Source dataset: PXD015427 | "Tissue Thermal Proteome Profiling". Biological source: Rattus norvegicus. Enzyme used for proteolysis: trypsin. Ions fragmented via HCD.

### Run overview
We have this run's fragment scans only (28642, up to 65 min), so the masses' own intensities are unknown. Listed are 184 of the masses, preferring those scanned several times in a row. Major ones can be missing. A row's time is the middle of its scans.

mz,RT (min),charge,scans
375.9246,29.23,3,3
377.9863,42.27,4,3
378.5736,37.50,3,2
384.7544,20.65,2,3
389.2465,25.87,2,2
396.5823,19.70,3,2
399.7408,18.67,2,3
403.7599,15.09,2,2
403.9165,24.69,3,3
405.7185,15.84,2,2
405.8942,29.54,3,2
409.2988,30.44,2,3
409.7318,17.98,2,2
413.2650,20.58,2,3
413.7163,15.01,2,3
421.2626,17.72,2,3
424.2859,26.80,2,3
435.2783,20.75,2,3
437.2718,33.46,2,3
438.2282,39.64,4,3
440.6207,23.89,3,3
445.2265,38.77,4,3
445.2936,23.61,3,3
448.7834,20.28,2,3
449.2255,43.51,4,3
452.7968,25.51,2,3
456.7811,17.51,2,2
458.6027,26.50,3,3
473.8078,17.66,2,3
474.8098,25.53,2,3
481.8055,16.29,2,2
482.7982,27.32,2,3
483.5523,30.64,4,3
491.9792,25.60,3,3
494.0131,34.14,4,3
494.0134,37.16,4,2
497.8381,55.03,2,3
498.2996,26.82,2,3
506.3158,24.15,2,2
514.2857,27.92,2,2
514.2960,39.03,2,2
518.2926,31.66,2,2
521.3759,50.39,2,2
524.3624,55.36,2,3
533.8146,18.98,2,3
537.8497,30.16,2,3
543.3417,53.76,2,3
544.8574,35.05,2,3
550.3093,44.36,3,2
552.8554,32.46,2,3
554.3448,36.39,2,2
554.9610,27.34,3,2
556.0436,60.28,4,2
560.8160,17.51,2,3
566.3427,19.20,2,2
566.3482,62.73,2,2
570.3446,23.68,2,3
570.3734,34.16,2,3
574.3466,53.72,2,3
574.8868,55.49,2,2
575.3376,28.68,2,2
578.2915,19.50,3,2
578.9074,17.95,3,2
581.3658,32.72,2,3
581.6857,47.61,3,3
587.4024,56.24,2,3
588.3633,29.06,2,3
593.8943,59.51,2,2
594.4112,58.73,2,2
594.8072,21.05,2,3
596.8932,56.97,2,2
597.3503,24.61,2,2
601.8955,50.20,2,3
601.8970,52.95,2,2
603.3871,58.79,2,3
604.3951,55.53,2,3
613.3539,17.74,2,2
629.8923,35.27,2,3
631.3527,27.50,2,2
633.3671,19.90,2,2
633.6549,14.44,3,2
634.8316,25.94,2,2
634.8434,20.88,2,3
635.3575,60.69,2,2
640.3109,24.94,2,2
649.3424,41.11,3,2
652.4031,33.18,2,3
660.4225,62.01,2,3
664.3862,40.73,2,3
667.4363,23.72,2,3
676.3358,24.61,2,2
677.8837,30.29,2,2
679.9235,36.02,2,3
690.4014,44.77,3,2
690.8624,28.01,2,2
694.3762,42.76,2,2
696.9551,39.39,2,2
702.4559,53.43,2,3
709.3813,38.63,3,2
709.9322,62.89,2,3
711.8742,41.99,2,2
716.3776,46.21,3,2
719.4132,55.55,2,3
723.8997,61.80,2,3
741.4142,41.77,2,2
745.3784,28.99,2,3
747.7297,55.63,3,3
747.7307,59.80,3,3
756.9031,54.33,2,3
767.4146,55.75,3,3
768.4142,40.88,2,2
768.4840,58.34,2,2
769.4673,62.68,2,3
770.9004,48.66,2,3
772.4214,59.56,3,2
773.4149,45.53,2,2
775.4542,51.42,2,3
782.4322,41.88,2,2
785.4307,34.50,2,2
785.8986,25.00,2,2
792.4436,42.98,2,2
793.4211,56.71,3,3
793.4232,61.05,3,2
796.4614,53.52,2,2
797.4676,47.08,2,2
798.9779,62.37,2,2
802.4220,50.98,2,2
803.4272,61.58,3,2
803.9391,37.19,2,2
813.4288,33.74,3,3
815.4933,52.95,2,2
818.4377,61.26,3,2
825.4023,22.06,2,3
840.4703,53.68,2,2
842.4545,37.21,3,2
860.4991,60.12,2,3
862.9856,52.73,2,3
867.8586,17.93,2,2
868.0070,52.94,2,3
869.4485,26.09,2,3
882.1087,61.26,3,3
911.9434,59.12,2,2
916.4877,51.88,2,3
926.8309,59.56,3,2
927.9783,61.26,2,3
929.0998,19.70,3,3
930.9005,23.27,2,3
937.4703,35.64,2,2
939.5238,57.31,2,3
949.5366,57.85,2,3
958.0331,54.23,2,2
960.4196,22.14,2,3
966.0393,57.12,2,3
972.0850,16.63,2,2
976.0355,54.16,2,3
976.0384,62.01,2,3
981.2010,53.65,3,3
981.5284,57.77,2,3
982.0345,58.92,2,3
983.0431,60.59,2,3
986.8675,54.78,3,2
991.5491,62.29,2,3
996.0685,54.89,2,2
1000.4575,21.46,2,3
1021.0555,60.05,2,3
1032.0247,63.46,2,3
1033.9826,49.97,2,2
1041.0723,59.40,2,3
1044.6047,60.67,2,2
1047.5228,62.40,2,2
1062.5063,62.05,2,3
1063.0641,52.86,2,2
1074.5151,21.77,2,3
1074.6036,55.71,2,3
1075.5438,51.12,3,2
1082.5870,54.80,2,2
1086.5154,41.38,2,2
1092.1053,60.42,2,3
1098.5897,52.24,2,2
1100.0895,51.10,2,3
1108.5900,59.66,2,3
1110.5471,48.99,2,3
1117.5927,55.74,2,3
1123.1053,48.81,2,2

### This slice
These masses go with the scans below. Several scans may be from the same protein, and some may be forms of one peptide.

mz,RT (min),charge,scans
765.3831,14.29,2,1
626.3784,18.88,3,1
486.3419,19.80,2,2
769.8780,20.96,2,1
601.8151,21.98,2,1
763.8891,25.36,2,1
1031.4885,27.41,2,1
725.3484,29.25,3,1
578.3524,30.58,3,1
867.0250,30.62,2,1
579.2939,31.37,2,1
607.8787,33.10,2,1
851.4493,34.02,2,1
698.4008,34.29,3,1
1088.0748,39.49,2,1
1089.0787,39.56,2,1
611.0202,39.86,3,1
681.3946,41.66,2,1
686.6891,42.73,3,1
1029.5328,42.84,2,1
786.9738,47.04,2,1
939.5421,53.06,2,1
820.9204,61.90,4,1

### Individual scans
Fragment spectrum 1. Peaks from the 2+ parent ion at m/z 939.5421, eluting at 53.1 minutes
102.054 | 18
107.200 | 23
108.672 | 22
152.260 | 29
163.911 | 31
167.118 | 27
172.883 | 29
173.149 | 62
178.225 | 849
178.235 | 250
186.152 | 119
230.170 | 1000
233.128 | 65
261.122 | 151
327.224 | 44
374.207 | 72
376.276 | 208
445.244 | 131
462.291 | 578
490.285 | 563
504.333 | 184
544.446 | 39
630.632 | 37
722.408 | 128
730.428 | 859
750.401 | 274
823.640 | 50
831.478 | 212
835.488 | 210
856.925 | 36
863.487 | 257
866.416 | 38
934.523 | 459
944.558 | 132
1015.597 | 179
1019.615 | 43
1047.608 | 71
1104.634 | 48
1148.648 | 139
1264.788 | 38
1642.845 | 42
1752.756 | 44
Interpretation: [TMT6plex]-PYPYLALTPEQK[TMT6plex] (99%)
Protein: a variant or close relative of Fructose-bisphosphate aldolase A (Aldoa, P05065)
Explained peaks: E immonium (102.054), tag ion (230.170), internal YP-CO (233.128), internal YP (261.122), b1 (327.224), internal PYL (374.207), y1 (376.276), internal PYLA (445.244), a2 (462.291), b2 (490.285), y2 (504.333), a4 (722.408), y4 (730.428), b4 (750.401), y5 (831.478), a5 (835.488), b5 (863.487), b6 (934.523), y6 (944.558), y7 (1015.597), a7 (1019.615), b7 (1047.608), b8 (1148.648)

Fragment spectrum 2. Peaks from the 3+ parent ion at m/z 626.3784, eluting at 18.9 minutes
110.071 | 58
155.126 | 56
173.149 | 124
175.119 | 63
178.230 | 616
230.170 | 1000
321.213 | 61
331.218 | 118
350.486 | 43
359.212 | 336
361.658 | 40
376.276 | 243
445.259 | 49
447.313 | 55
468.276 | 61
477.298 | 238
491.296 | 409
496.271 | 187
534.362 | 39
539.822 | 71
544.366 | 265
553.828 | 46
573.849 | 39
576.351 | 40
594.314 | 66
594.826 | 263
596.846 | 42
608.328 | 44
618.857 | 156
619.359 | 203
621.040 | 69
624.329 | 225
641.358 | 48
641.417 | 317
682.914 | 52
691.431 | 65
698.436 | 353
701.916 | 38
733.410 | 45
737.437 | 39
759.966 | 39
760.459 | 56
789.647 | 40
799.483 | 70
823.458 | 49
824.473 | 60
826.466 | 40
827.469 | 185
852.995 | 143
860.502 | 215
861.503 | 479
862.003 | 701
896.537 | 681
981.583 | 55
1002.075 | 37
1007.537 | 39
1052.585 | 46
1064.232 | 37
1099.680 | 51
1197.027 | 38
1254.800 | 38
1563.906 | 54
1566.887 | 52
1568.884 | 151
Interpretation: [TMT6plex]-EHQK[TMT6plex]PTGPPAK[TMT6plex] (99%)
Protein: Allograft inflammatory factor 1 (Aif1, P55009)
Explained peaks: H immonium (110.071), tag ion (230.170), y4^2+ (321.213), a1 (331.218), b1 (359.212), y1 (376.276), y2 (447.313), a2 (468.276), b4^2+ (491.296), b2 (496.271), b5^2+ (539.822), y3 (544.366), b7^2+ (618.857), b7^2+ 13C (619.359), b3 (624.329), y4 (641.417), y9-NH3^2+ (682.914), y9^2+ (691.431), y5 (698.436), y10^2+ (759.966), y6 (799.483), y7 (896.537), b4 (981.583)

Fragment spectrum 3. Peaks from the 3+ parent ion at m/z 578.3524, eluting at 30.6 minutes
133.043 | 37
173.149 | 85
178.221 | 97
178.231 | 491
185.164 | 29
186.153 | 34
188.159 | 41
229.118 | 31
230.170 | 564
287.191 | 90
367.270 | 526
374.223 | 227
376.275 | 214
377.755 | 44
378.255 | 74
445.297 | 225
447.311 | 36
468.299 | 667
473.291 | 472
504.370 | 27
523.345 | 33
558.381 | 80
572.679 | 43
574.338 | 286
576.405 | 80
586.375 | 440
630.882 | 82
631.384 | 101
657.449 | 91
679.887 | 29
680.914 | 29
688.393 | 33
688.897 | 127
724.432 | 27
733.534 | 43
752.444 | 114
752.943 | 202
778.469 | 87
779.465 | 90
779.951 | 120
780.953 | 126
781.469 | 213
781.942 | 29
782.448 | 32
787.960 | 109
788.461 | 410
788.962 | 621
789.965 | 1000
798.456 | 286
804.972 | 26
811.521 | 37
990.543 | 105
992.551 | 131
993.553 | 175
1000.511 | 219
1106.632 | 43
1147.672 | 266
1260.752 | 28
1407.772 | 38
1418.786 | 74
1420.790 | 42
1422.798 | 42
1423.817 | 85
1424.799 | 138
Interpretation: [TMT6plex]-GSVLPDSDK[TMT6plex]K[TMT6plex] (99%)
Protein: Sterol carrier protein 2 (Scp2, P11915)
Explained peaks: tag ion (230.170), b1 (287.191), y2^2+ (367.270), b2 (374.223), y1 (376.275), a3 (445.297), y4^2+ (468.299), b3 (473.291), a4 (558.381), parent-NH3^3+ (572.679), y6^2+ (574.338), b4 (586.375), y7^2+ (630.882), y7^2+ 13C (631.384), y2 (733.534), b6 (798.456), b8 (1000.511), y6 (1147.672), y7 (1260.752)

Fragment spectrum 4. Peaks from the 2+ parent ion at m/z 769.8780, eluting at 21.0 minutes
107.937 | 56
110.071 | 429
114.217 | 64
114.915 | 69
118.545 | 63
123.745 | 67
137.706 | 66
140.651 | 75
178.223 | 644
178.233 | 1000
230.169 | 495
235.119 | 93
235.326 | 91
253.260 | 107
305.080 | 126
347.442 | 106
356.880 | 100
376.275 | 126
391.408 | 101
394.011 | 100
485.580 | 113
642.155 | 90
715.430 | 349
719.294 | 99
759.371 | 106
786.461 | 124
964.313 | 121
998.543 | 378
Interpretation: [Acetyl]-M[Oxidation]DVHPDAPGGQK[TMT6plex] (90%)
Protein: Protein kinase inhibitor beta, cAMP dependent, catalytic, isoform CRA_a (Pkib, F6Q5H6)
Explained peaks: H immonium (110.071), tag ion (230.169), b2 (305.080), y1 (376.275), y5 (715.430), y6 (786.461), y8 (998.543)

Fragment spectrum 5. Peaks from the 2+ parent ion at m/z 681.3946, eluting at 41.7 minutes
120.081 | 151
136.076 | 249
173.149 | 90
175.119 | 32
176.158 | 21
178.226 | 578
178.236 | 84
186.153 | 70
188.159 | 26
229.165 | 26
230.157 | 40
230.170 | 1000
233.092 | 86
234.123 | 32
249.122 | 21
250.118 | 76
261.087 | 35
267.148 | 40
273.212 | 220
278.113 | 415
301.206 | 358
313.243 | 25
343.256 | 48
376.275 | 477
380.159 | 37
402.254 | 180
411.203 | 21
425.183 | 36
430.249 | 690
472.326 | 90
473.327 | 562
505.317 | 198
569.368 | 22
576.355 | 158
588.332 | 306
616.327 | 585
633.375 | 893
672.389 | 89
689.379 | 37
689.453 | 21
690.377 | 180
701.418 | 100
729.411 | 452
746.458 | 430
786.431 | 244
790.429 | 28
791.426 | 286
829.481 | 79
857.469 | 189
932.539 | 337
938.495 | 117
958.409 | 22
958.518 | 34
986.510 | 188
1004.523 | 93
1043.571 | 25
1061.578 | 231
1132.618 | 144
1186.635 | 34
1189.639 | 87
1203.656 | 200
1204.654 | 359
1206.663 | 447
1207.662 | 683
Interpretation: [TMT6plex]-AEWLGAEK[TMT6plex] (99%)
Protein: Synaptonemal complex central element protein 1-like (Syce1l, D4AAR3)
Explained peaks: tag ion (230.170), a1 (273.212), b1 (301.206), y1 (376.275), a2 (402.254), b2 (430.249), y2 (505.317), y3 (576.355), a3 (588.332), b3 (616.327), y4 (633.375), parent-H2O^2+ (672.389), a4 (701.418), b4 (729.411), y5 (746.458), b5 (786.431), b6 (857.469), y6 (932.539), a7 (958.518), b7 (986.510), y7-H2O (1043.571), y7 (1061.578)

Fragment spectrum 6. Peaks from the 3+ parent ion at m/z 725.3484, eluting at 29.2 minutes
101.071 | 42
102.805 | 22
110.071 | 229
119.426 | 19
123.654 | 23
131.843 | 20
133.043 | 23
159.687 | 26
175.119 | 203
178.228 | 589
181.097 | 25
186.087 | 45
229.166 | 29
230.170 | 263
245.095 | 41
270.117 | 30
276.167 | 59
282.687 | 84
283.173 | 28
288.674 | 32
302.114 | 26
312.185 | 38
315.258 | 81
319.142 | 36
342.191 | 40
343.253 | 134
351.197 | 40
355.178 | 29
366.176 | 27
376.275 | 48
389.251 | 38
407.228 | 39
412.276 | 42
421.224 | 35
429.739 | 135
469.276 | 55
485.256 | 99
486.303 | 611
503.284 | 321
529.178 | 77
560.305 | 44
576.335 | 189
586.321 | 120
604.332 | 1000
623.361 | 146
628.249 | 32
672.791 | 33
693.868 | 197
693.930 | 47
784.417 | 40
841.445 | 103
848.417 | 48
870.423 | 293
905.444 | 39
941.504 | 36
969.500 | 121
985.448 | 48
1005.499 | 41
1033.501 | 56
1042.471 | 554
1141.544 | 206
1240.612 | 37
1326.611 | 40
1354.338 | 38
Interpretation: [TMT6plex]-IC[Carbamidomethyl]TPM[Oxidation]GQVGDSC[Carbamidomethyl]HPLTR (99%)
Protein: Prokineticin-2 (Prok2, Q8R413)
Explained peaks: Q immonium (101.071), H immonium (110.071), C(cam) immonium (133.043), y1 (175.119), internal GQ (186.087), tag ion (230.170), internal PM[Oxidation] (245.095), y2 (276.167), internal PM[Oxidation]G (302.114), y5^2+ (312.185), a1 (315.258), b1 (343.253), y3 (389.251), y4-NH3 (469.276), y4 (486.303), b2 (503.284), a3 (576.335), b3-H2O (586.321), b3 (604.332), y5 (623.361), b5-CH4SO (784.417), b6-CH4SO (841.445), b5 (848.417), y7 (870.423), b6 (905.444), b7-CH4SO (969.500), y8 (985.448), a7 (1005.499), b7 (1033.501), y9 (1042.471), y10 (1141.544), b10-CH4SO (1240.612), y12 (1326.611)

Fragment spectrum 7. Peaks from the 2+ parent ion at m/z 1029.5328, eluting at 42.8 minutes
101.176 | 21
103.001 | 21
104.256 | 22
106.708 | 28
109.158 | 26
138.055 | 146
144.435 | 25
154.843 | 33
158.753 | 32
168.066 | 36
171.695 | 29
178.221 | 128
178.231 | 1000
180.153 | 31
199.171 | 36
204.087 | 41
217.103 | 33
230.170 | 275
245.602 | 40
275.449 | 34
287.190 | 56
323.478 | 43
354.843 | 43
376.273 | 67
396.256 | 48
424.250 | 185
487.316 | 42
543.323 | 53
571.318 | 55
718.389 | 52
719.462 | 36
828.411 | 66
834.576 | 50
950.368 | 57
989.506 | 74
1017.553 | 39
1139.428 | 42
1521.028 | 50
Interpretation: [TMT6plex]-GHFFVGDQIYC[Carbamidomethyl]EK[TMT6plex] (99%)
Protein: PDZ and LIM domain protein 1 (Pdlim1, P52944)
Explained peaks: tag ion (230.170), b1 (287.190), y1 (376.273), a2 (396.256), b2 (424.250), y2-H2O (487.316), a3 (543.323), b3 (571.318), b4 (718.389), y4 (828.411), b7 (989.506)

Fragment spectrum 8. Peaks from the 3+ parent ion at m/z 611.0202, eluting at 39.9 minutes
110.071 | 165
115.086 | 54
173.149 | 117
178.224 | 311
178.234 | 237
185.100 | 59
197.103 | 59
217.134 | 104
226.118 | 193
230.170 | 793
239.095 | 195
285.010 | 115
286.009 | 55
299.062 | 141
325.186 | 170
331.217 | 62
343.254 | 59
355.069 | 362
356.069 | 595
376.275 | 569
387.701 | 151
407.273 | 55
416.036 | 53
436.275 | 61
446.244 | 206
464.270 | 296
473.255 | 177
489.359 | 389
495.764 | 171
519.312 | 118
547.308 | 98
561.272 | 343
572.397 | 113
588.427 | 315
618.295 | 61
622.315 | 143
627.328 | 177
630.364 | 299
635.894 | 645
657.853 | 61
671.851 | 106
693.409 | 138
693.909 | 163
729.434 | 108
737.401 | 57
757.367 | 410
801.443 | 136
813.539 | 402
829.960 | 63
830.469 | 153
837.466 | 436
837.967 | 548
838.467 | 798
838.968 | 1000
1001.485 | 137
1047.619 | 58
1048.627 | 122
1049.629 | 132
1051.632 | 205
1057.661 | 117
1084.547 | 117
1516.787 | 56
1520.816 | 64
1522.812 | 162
Interpretation: [TMT6plex]-TDDGRPFPQVIK[TMT6plex] (99%)
Protein: a variant or close relative of Fructose-bisphosphate aldolase A (Aldoa, P05065)
Explained peaks: tag ion (230.170), internal PQV (325.186), b1 (331.217), y1 (376.275), b5^2+ (387.701), y5^2+ (407.273), b2 (446.244), y2 (489.359), b3 (561.272), y3 (588.427), b4 (618.295), b9^2+ (622.315), y9^2+ (635.894), b10^2+ (671.851), y10^2+ (693.409), y10^2+ 13C (693.909), b5-NH3 (757.367), y5 (813.539), b7-NH3 (1001.485), y7 (1057.661)

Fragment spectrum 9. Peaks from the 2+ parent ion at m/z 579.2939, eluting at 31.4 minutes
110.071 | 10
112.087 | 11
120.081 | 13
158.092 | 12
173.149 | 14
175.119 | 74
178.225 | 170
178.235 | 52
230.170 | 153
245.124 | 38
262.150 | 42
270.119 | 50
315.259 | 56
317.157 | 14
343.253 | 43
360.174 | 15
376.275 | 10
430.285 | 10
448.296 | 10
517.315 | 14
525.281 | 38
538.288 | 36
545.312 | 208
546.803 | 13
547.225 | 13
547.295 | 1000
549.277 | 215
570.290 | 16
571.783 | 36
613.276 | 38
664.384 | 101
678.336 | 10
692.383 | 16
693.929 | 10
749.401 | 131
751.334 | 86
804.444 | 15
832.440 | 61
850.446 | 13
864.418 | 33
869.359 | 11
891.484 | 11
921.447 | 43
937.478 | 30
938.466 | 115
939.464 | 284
Interpretation: [TMT6plex]-ISDFGM[Oxidation]SR (99%)
Protein: Tyrosine-protein kinase Fer (Fer, P09760)
Explained peaks: R-NH3 immonium (112.087), F immonium (120.081), y1-NH3 (158.092), y1 (175.119), tag ion (230.170), y2-NH3 (245.124), y2 (262.150), a1 (315.259), b1 (343.253), b2 (430.285), a3 (517.315), b3 (545.312), parent-CH4SO^2+ (547.295), y5-CH4SO (549.277), parent-H2O^2+ (570.290), y5 (613.276), a4 (664.384), b4 (692.383), b5 (749.401), y7-CH4SO (751.334), b6-CH4SO (832.440)

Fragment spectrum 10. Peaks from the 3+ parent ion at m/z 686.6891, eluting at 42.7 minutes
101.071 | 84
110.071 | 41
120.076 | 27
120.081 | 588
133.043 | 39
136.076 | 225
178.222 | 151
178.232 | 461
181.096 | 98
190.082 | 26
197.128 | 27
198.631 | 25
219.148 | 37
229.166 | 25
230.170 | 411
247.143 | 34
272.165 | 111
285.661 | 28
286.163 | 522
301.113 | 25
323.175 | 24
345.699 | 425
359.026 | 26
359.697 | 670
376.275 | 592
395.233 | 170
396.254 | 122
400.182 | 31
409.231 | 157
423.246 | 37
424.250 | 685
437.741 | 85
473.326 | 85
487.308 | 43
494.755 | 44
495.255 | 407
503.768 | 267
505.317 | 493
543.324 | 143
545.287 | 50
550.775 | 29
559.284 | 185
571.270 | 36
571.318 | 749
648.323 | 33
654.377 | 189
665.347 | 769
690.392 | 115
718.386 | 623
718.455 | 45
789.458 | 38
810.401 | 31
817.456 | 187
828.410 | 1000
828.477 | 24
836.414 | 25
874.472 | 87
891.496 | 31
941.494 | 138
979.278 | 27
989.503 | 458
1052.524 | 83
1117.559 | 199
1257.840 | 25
The same neutral mass as scan 7, in a different charge state and at about the same time. Shared peaks include scan 7's b2, b3, b4, b7, y1 and y4.
Interpretation: [TMT6plex]-GHFFVGDQIYC[Carbamidomethyl]EK[TMT6plex] (99%)
Protein: PDZ and LIM domain protein 1 (Pdlim1, P52944)
Explained peaks: Q immonium (101.071), H immonium (110.071), F immonium (120.081), C(cam) immonium (133.043), Y immonium (136.076), internal FV-CO (219.148), tag ion (230.170), internal FV (247.143), b3^2+ (286.163), internal GDQ (301.113), b4^2+ (359.697), y1 (376.275), a2 (396.254), internal VGDQ (400.182), b5^2+ (409.231), b2 (424.250), b6^2+ (437.741), y2-H2O (487.308), b7^2+ (495.255), y2 (505.317), a3 (543.324), b8-NH3^2+ (550.775), b8^2+ (559.284), b3 (571.318), y3-NH3 (648.323), y3 (665.347), a4 (690.392), b4 (718.386), a5 (789.458), y4-H2O (810.401), b5 (817.456), y4 (828.410), b6 (874.472), y5 (941.494), b7 (989.503), y6-NH3 (1052.524), b8 (1117.559)

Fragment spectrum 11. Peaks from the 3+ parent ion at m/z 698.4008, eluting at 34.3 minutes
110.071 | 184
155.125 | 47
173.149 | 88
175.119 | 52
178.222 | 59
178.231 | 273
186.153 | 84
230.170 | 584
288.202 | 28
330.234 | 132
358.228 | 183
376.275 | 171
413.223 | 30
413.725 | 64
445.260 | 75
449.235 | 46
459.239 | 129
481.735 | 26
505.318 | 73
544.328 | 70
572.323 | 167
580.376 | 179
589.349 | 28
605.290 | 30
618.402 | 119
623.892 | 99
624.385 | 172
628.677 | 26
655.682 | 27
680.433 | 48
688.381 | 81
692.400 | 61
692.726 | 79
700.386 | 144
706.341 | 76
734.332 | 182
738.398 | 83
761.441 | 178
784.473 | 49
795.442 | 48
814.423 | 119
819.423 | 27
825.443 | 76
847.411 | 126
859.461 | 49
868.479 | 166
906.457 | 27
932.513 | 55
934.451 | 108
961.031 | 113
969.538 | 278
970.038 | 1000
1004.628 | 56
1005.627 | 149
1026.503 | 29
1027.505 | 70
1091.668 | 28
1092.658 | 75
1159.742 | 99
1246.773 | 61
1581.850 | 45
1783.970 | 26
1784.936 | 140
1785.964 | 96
Interpretation: [TMT6plex]-QSC[Carbamidomethyl]ELSPSK[TMT6plex]LEK[TMT6plex] (99%)
Protein: Ras GTPase-activating protein 1 (Rasa1, P50904)
Explained peaks: tag ion (230.170), a1 (330.234), b1 (358.228), y1 (376.275), b2 (445.260), y2 (505.318), y6^2+ (580.376), b3 (605.290), y3 (618.402), y7^2+ (623.892), y8^2+ (680.433), parent-H2O^3+ (692.400), parent-NH3^3+ (692.726), a4 (706.341), b4 (734.332), b9^2+ (738.398), internal PSK[TMT6plex]LE (784.473), a5 (819.423), b5 (847.411), b11^2+ (859.461), y11^2+ (868.479), a6 (906.457), b6 (934.451), y6 (1159.742), y7 (1246.773)

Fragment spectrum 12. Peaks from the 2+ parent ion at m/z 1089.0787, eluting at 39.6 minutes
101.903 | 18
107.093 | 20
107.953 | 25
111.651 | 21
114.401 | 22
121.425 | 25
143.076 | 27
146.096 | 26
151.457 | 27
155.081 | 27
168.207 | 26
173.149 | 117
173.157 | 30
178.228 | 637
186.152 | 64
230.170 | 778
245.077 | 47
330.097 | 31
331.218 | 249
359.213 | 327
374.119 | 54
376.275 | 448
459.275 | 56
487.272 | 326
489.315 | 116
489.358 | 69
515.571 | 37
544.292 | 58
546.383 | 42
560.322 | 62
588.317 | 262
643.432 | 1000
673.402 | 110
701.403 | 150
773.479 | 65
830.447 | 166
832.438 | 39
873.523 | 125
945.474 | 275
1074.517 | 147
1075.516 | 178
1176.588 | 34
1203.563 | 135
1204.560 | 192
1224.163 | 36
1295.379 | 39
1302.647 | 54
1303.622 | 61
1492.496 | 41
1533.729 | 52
Interpretation: [TMT6plex]-EQTLEDEEVTEPGLK[TMT6plex] with an M+2 precursor (99%)
Protein: IQ motif and ankyrin repeat containing 1 (Iqank1, A0A8I5ZZ17)
Explained peaks: internal PG (155.081), tag ion (230.170), internal ED (245.077), a1 (331.218), b1 (359.213), internal EDE (374.119), y1 (376.275), a2 (459.275), b2 (487.272), y2 (489.358), y3 (546.383), a3 (560.322), b3 (588.317), y4 (643.432), b4 (701.403), b5 (830.447), y6 (873.523), b6 (945.474), b7 (1074.517), b7 13C (1075.516), b8 (1203.563), b8 13C (1204.560), b9 (1302.647)

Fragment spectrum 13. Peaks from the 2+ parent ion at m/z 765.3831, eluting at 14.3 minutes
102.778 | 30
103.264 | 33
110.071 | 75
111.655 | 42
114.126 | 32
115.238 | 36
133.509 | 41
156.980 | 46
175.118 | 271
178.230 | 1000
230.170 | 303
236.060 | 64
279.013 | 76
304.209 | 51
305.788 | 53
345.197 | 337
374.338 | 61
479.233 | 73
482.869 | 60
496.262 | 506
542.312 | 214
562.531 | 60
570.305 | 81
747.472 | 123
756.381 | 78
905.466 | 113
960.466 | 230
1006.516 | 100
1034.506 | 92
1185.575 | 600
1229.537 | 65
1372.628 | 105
Interpretation: [TMT6plex]-DGPAPTHEPSHR (90%)
Protein: Coiled-coil domain containing 9 (Ccdc9, M0RA86)
Explained peaks: H immonium (110.071), y1 (175.118), tag ion (230.170), b1 (345.197), y4-NH3 (479.233), y4 (496.262), a4 (542.312), b4 (570.305), parent-H2O^2+ (756.381), b7 (905.466), y8 (960.466), a8 (1006.516), b8 (1034.506), y11 (1185.575)

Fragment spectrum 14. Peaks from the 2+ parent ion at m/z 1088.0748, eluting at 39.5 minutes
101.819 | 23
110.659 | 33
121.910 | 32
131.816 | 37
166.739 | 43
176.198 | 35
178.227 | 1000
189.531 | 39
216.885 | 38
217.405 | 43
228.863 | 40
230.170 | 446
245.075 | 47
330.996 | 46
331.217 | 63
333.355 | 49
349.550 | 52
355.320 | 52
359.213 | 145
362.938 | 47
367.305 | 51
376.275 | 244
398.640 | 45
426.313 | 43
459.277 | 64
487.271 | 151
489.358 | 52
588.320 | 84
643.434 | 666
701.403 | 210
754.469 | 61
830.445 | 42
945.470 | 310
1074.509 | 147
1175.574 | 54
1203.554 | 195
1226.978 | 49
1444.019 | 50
Interpretation: [TMT6plex]-EQTLEDEEVTEPGLK[TMT6plex] (99%)
Protein: IQ motif and ankyrin repeat containing 1 (Iqank1, A0A8I5ZZ17)
Explained peaks: tag ion (230.170), internal ED (245.075), a1 (331.217), b1 (359.213), y1 (376.275), a2 (459.277), b2 (487.271), y2 (489.358), b3 (588.320), y4 (643.434), b4 (701.403), y5-H2O (754.469), b5 (830.445), b6 (945.470), b7 (1074.509), b8 (1203.554)

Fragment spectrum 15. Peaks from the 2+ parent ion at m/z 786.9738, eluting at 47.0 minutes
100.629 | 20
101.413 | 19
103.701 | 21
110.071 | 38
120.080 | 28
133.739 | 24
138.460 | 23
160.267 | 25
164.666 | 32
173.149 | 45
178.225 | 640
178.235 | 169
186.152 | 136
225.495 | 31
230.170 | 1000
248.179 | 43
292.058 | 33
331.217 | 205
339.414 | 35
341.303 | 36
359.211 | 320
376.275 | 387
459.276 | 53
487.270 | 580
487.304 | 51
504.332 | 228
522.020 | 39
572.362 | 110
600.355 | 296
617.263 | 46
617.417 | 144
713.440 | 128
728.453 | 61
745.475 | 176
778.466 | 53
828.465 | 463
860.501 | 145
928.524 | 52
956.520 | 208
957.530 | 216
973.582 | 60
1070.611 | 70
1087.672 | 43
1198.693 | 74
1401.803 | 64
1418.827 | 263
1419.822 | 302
Interpretation: [TMT6plex]-EQLLDQLQK[TMT6plex] (99%)
Protein: Kinesin family member 11 (Kif11, A0ABK0LIN8)
Explained peaks: tag ion (230.170), a1 (331.217), b1 (359.211), y1 (376.275), a2 (459.276), b2 (487.270), y2 (504.332), a3 (572.362), b3 (600.355), y3 (617.417), b4 (713.440), y4-NH3 (728.453), y4 (745.475), b5 (828.465), y5 (860.501), a6 (928.524), b6 (956.520), b6 13C (957.530), y6 (973.582)

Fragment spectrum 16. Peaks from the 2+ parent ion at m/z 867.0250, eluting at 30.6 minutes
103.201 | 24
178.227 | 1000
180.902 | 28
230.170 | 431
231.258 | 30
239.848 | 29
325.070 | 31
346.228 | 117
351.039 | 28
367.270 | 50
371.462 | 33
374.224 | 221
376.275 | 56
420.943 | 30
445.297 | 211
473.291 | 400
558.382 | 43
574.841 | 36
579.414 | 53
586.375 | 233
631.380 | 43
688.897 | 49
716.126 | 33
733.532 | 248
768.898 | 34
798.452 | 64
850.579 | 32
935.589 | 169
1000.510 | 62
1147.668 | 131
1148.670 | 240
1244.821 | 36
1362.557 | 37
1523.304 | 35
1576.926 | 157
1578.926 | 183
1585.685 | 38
The same neutral mass as scan 3, at another charge and at about the same time. The peaks in common include scan 3's b2, b3, b4, b6, b8, y1, y2 and y6.
Interpretation: [TMT6plex]-GSVLPDSDK[TMT6plex]K[TMT6plex] (99%)
Protein: Sterol carrier protein 2 (Scp2, P11915)
Explained peaks: tag ion (230.170), a2 (346.228), b2 (374.224), y1 (376.275), a3 (445.297), b3 (473.291), a4 (558.382), b4 (586.375), y2 (733.532), b6 (798.452), y4 (935.589), b8 (1000.510), y6 (1147.668)

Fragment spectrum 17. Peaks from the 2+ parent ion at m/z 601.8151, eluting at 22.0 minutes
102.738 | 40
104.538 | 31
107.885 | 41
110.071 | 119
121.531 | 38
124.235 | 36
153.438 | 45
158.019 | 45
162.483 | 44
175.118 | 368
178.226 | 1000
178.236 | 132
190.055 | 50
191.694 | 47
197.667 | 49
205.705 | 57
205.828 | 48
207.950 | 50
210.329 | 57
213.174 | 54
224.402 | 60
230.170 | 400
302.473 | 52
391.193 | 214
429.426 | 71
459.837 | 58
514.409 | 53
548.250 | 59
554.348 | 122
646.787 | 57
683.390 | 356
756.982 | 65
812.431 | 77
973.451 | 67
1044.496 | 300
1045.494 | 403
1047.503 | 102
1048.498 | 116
Interpretation: [TMT6plex]-GGPLEESER (60%)
Protein: Coiled-coil domain containing 9 (Ccdc9, M0RA86), if the peptide is right
Explained peaks: y1 (175.118), tag ion (230.170), y3 (391.193), b4 (554.348), b5 (683.390), b6 (812.431)

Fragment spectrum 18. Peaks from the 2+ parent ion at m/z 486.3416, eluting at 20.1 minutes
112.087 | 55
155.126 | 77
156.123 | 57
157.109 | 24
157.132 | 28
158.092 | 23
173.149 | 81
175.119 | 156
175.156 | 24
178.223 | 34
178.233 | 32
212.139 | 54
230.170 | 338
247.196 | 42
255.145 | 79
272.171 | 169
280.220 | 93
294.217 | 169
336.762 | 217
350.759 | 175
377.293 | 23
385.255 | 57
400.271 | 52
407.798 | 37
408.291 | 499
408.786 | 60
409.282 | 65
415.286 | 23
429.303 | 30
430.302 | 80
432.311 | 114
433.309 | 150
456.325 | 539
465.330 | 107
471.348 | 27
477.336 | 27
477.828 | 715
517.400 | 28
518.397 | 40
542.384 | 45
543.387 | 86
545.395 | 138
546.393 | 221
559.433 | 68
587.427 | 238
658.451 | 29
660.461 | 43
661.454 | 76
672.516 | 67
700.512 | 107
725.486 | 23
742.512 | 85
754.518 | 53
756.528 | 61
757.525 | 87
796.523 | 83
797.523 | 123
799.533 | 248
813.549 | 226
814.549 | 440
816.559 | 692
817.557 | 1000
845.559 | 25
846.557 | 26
Interpretation: unknown

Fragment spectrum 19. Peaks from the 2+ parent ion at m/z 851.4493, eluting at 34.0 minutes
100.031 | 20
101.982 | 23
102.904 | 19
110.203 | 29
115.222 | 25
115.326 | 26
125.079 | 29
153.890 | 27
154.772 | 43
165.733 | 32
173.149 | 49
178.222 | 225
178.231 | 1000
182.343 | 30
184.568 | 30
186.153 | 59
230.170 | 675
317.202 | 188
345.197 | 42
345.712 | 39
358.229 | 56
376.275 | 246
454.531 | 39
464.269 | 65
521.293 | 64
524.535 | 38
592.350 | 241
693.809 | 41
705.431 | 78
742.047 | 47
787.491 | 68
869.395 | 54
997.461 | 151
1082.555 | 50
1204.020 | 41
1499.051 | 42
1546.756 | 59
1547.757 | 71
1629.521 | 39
Interpretation: [TMT6plex]-SFGSTC[Carbamidomethyl]QLSEK[TMT6plex] (99%)
Protein: DNA topoisomerase 2-alpha (Top2a, P41516)
Explained peaks: tag ion (230.170), b1 (317.202), y1 (376.275), b2 (464.269), b3 (521.293), y3 (592.350), y4 (705.431), b6 (869.395), b7 (997.461)

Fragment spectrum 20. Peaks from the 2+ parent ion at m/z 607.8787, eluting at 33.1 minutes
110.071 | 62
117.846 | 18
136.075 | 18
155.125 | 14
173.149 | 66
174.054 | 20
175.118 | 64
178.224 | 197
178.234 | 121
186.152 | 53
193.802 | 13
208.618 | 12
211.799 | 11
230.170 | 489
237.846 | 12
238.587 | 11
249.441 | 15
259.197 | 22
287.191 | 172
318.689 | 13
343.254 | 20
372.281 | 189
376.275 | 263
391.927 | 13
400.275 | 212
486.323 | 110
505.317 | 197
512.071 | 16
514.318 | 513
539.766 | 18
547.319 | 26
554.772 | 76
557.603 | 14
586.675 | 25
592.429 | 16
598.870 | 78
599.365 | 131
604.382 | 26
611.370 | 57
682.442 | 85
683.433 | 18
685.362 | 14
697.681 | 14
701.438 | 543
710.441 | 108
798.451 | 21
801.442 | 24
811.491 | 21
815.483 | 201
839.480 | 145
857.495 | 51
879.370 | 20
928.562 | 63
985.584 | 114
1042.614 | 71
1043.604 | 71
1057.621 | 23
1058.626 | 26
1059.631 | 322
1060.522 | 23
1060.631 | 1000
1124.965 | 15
Interpretation: [TMT6plex]-GLNPVEK[TMT6plex] (99%)
Protein: Kinesin family member 11 (Kif11, A0ABK0LIN8)
Explained peaks: tag ion (230.170), a1 (259.197), b1 (287.191), a2 (372.281), y1 (376.275), b2 (400.275), a3 (486.323), y2 (505.317), b3 (514.318), parent-H2O^2+ (598.870), parent-NH3^2+ (599.365), y3 (604.382), b4 (611.370), a5 (682.442), y4-H2O (683.433), y4 (701.438), b5 (710.441), y5-NH3 (798.451), a6 (811.491), y5 (815.483), b6 (839.480), y6 (928.562)

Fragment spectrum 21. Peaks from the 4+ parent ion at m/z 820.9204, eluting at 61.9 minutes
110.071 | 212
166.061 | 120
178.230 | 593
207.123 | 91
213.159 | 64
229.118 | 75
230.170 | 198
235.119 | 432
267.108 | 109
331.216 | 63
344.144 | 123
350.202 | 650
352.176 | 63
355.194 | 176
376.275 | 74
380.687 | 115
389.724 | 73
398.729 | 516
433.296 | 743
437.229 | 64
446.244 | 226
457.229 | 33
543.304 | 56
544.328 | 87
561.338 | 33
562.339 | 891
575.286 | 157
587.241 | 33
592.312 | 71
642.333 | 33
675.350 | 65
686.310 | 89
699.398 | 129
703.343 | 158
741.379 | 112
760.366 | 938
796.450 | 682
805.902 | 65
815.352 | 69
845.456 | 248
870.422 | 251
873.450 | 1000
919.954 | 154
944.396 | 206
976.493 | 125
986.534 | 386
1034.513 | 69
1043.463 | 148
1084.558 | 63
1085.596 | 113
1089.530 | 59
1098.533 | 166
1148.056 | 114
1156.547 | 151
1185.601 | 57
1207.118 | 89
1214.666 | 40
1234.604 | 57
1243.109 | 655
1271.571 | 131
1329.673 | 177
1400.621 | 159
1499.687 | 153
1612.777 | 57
Interpretation: [TMT6plex]-TDEQGLIVEDLVEEVGREEDPHEGK[TMT6plex] (99%)
Protein: Ras GTPase-activating protein 1 (Rasa1, P50904)
Explained peaks: H immonium (110.071), internal PH-CO (207.123), internal IV (213.159), internal VE (229.118), tag ion (230.170), internal PH (235.119), internal HE (267.108), b1 (331.216), internal VED (344.144), y4^2+ (350.202), y1 (376.275), y5-H2O^2+ (389.724), y5^2+ (398.729), y2 (433.296), b2 (446.244), internal IVED (457.229), y3-H2O (544.328), y3 (562.339), b3 (575.286), a4 (675.350), y4 (699.398), b4 (703.343), y11^2+ (741.379), b5 (760.366), y5 (796.450), y12^2+ (805.902), a6 (845.456), y13^2+ (870.422), b6 (873.450), y14^2+ (919.954), y15^2+ (976.493), b7 (986.534), b8 (1085.596), y17-H2O^2+ (1089.530), y17^2+ (1098.533), b19^2+ (1185.601), b20-NH3^2+ (1234.604), b20^2+ (1243.109), b10 (1329.673)

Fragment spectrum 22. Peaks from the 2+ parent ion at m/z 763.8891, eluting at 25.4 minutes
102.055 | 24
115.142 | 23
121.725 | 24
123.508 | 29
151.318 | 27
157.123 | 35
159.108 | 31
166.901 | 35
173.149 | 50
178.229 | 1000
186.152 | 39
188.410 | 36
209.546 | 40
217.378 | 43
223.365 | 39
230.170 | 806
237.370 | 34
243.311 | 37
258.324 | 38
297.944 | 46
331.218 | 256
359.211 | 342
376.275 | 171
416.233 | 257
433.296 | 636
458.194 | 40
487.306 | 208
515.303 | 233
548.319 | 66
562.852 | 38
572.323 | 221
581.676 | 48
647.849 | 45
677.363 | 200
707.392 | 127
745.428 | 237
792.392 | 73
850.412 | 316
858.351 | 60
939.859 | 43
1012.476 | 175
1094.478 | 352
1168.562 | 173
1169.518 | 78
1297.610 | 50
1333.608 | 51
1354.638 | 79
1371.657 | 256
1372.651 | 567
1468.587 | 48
Interpretation: [TMT6plex]-EGVGYDEDGK[TMT6plex] (99%)
Protein: IQ motif and ankyrin repeat containing 1 (Iqank1, A0A8I5ZZ17)
Explained peaks: E immonium (102.055), tag ion (230.170), a1 (331.218), b1 (359.211), y1 (376.275), b2 (416.233), y2 (433.296), a3 (487.306), b3 (515.303), y3 (548.319), b4 (572.323), y4 (677.363), y5 (792.392), b6 (850.412), y7 (1012.476), b8 (1094.478), y9 (1168.562)

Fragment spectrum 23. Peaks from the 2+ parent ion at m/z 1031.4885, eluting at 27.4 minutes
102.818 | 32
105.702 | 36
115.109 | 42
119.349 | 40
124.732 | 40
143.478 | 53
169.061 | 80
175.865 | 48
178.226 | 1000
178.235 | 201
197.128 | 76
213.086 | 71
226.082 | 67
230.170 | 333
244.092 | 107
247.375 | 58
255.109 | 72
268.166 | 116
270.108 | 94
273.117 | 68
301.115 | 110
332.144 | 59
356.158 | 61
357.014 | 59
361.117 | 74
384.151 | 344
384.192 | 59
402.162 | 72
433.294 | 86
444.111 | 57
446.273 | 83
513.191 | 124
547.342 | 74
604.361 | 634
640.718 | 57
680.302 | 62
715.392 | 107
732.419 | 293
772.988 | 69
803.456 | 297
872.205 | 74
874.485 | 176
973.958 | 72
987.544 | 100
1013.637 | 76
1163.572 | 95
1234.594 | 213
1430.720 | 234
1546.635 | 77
Interpretation: [Acetyl]-SGGGTETPVAC[Carbamidomethyl]EAAQGGGGK[TMT6plex] (99%)
Protein: Biogenesis of lysosome-related organelles complex 1 subunit 5 (Bloc1s5, B2GV52)
Explained peaks: b2-H2O (169.061), internal PV (197.128), b3-H2O (226.082), tag ion (230.170), b3 (244.092), internal PVA (268.166), a4 (273.117), b4 (301.115), internal TET (332.144), internal AC[Carbamidomethyl]E (361.117), b5-H2O (384.151), b5 (402.162), y2 (433.294), b6-H2O (513.191), y4 (547.342), y5 (604.361), y6-NH3 (715.392), y6 (732.419), y7 (803.456), y8 (874.485), y10 (1163.572), y11 (1234.594), y13 (1430.720)

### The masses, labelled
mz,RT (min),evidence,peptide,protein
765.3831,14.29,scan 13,[TMT6plex]-DGPAPTHEPSHR,Ccdc9
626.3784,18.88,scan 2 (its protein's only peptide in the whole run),[TMT6plex]-EHQK[TMT6plex]PTGPPAK[TMT6plex],Aif1 (rests on one peptide)
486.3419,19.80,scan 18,no label,-
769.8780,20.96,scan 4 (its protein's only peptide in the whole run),[Acetyl]-M[Oxidation]DVHPDAPGGQK[TMT6plex],Pkib (rests on one peptide)
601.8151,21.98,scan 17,[TMT6plex]-GGPLEESER (uncertain),"Ccdc9, if the peptide is right"
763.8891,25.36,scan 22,[TMT6plex]-EGVGYDEDGK[TMT6plex],Iqank1
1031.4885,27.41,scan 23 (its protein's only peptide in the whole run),[Acetyl]-SGGGTETPVAC[Carbamidomethyl]EAAQGGGGK[TMT6plex],Bloc1s5 (rests on one peptide)
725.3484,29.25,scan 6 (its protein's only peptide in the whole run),[TMT6plex]-IC[Carbamidomethyl]TPM[Oxidation]GQVGDSC[Carbamidomethyl]HPLTR,Prok2 (rests on one peptide)
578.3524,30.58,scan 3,[TMT6plex]-GSVLPDSDK[TMT6plex]K[TMT6plex],Scp2
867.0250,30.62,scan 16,[TMT6plex]-GSVLPDSDK[TMT6plex]K[TMT6plex],Scp2
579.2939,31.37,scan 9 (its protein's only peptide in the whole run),[TMT6plex]-ISDFGM[Oxidation]SR,Fer (rests on one peptide)
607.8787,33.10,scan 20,[TMT6plex]-GLNPVEK[TMT6plex],Kif11
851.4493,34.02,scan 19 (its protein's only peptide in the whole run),[TMT6plex]-SFGSTC[Carbamidomethyl]QLSEK[TMT6plex],Top2a (rests on one peptide)
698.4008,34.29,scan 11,[TMT6plex]-QSC[Carbamidomethyl]ELSPSK[TMT6plex]LEK[TMT6plex],Rasa1
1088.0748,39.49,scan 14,[TMT6plex]-EQTLEDEEVTEPGLK[TMT6plex],Iqank1
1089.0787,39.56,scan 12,[TMT6plex]-EQTLEDEEVTEPGLK[TMT6plex] with an M+2 precursor,Iqank1
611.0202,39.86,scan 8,[TMT6plex]-TDDGRPFPQVIK[TMT6plex],a variant or close relative of Aldoa
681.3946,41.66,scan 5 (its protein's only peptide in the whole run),[TMT6plex]-AEWLGAEK[TMT6plex],Syce1l (rests on one peptide)
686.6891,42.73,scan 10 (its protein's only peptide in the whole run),[TMT6plex]-GHFFVGDQIYC[Carbamidomethyl]EK[TMT6plex],Pdlim1 (rests on one peptide)
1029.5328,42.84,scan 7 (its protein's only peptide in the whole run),[TMT6plex]-GHFFVGDQIYC[Carbamidomethyl]EK[TMT6plex],Pdlim1 (rests on one peptide)
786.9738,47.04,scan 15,[TMT6plex]-EQLLDQLQK[TMT6plex],Kif11
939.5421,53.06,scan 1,[TMT6plex]-PYPYLALTPEQK[TMT6plex],a variant or close relative of Aldoa
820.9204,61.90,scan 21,[TMT6plex]-TDEQGLIVEDLVEEVGREEDPHEGK[TMT6plex],Rasa1

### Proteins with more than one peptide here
- Scans 1 and 8: 2 peptides of Fructose-bisphosphate aldolase A (Aldoa, P05065) or of its close relatives.
- Scans 11 and 21: 2 peptides of Ras GTPase-activating protein 1 (Rasa1, P50904). These scans cover residues 316-340 and 817-828 of its 1038 residues.
- Scans 12, 14 and 22: 2 peptides of IQ motif and ankyrin repeat containing 1 (Iqank1, A0A8I5ZZ17). These scans cover residues 164-173 and 390-404 of its 572 residues.
- Scans 15 and 20: 2 peptides of Kinesin family member 11 (Kif11, A0ABK0LIN8). These scans cover residues 1019-1027 and 1099-1105 of its 1130 residues.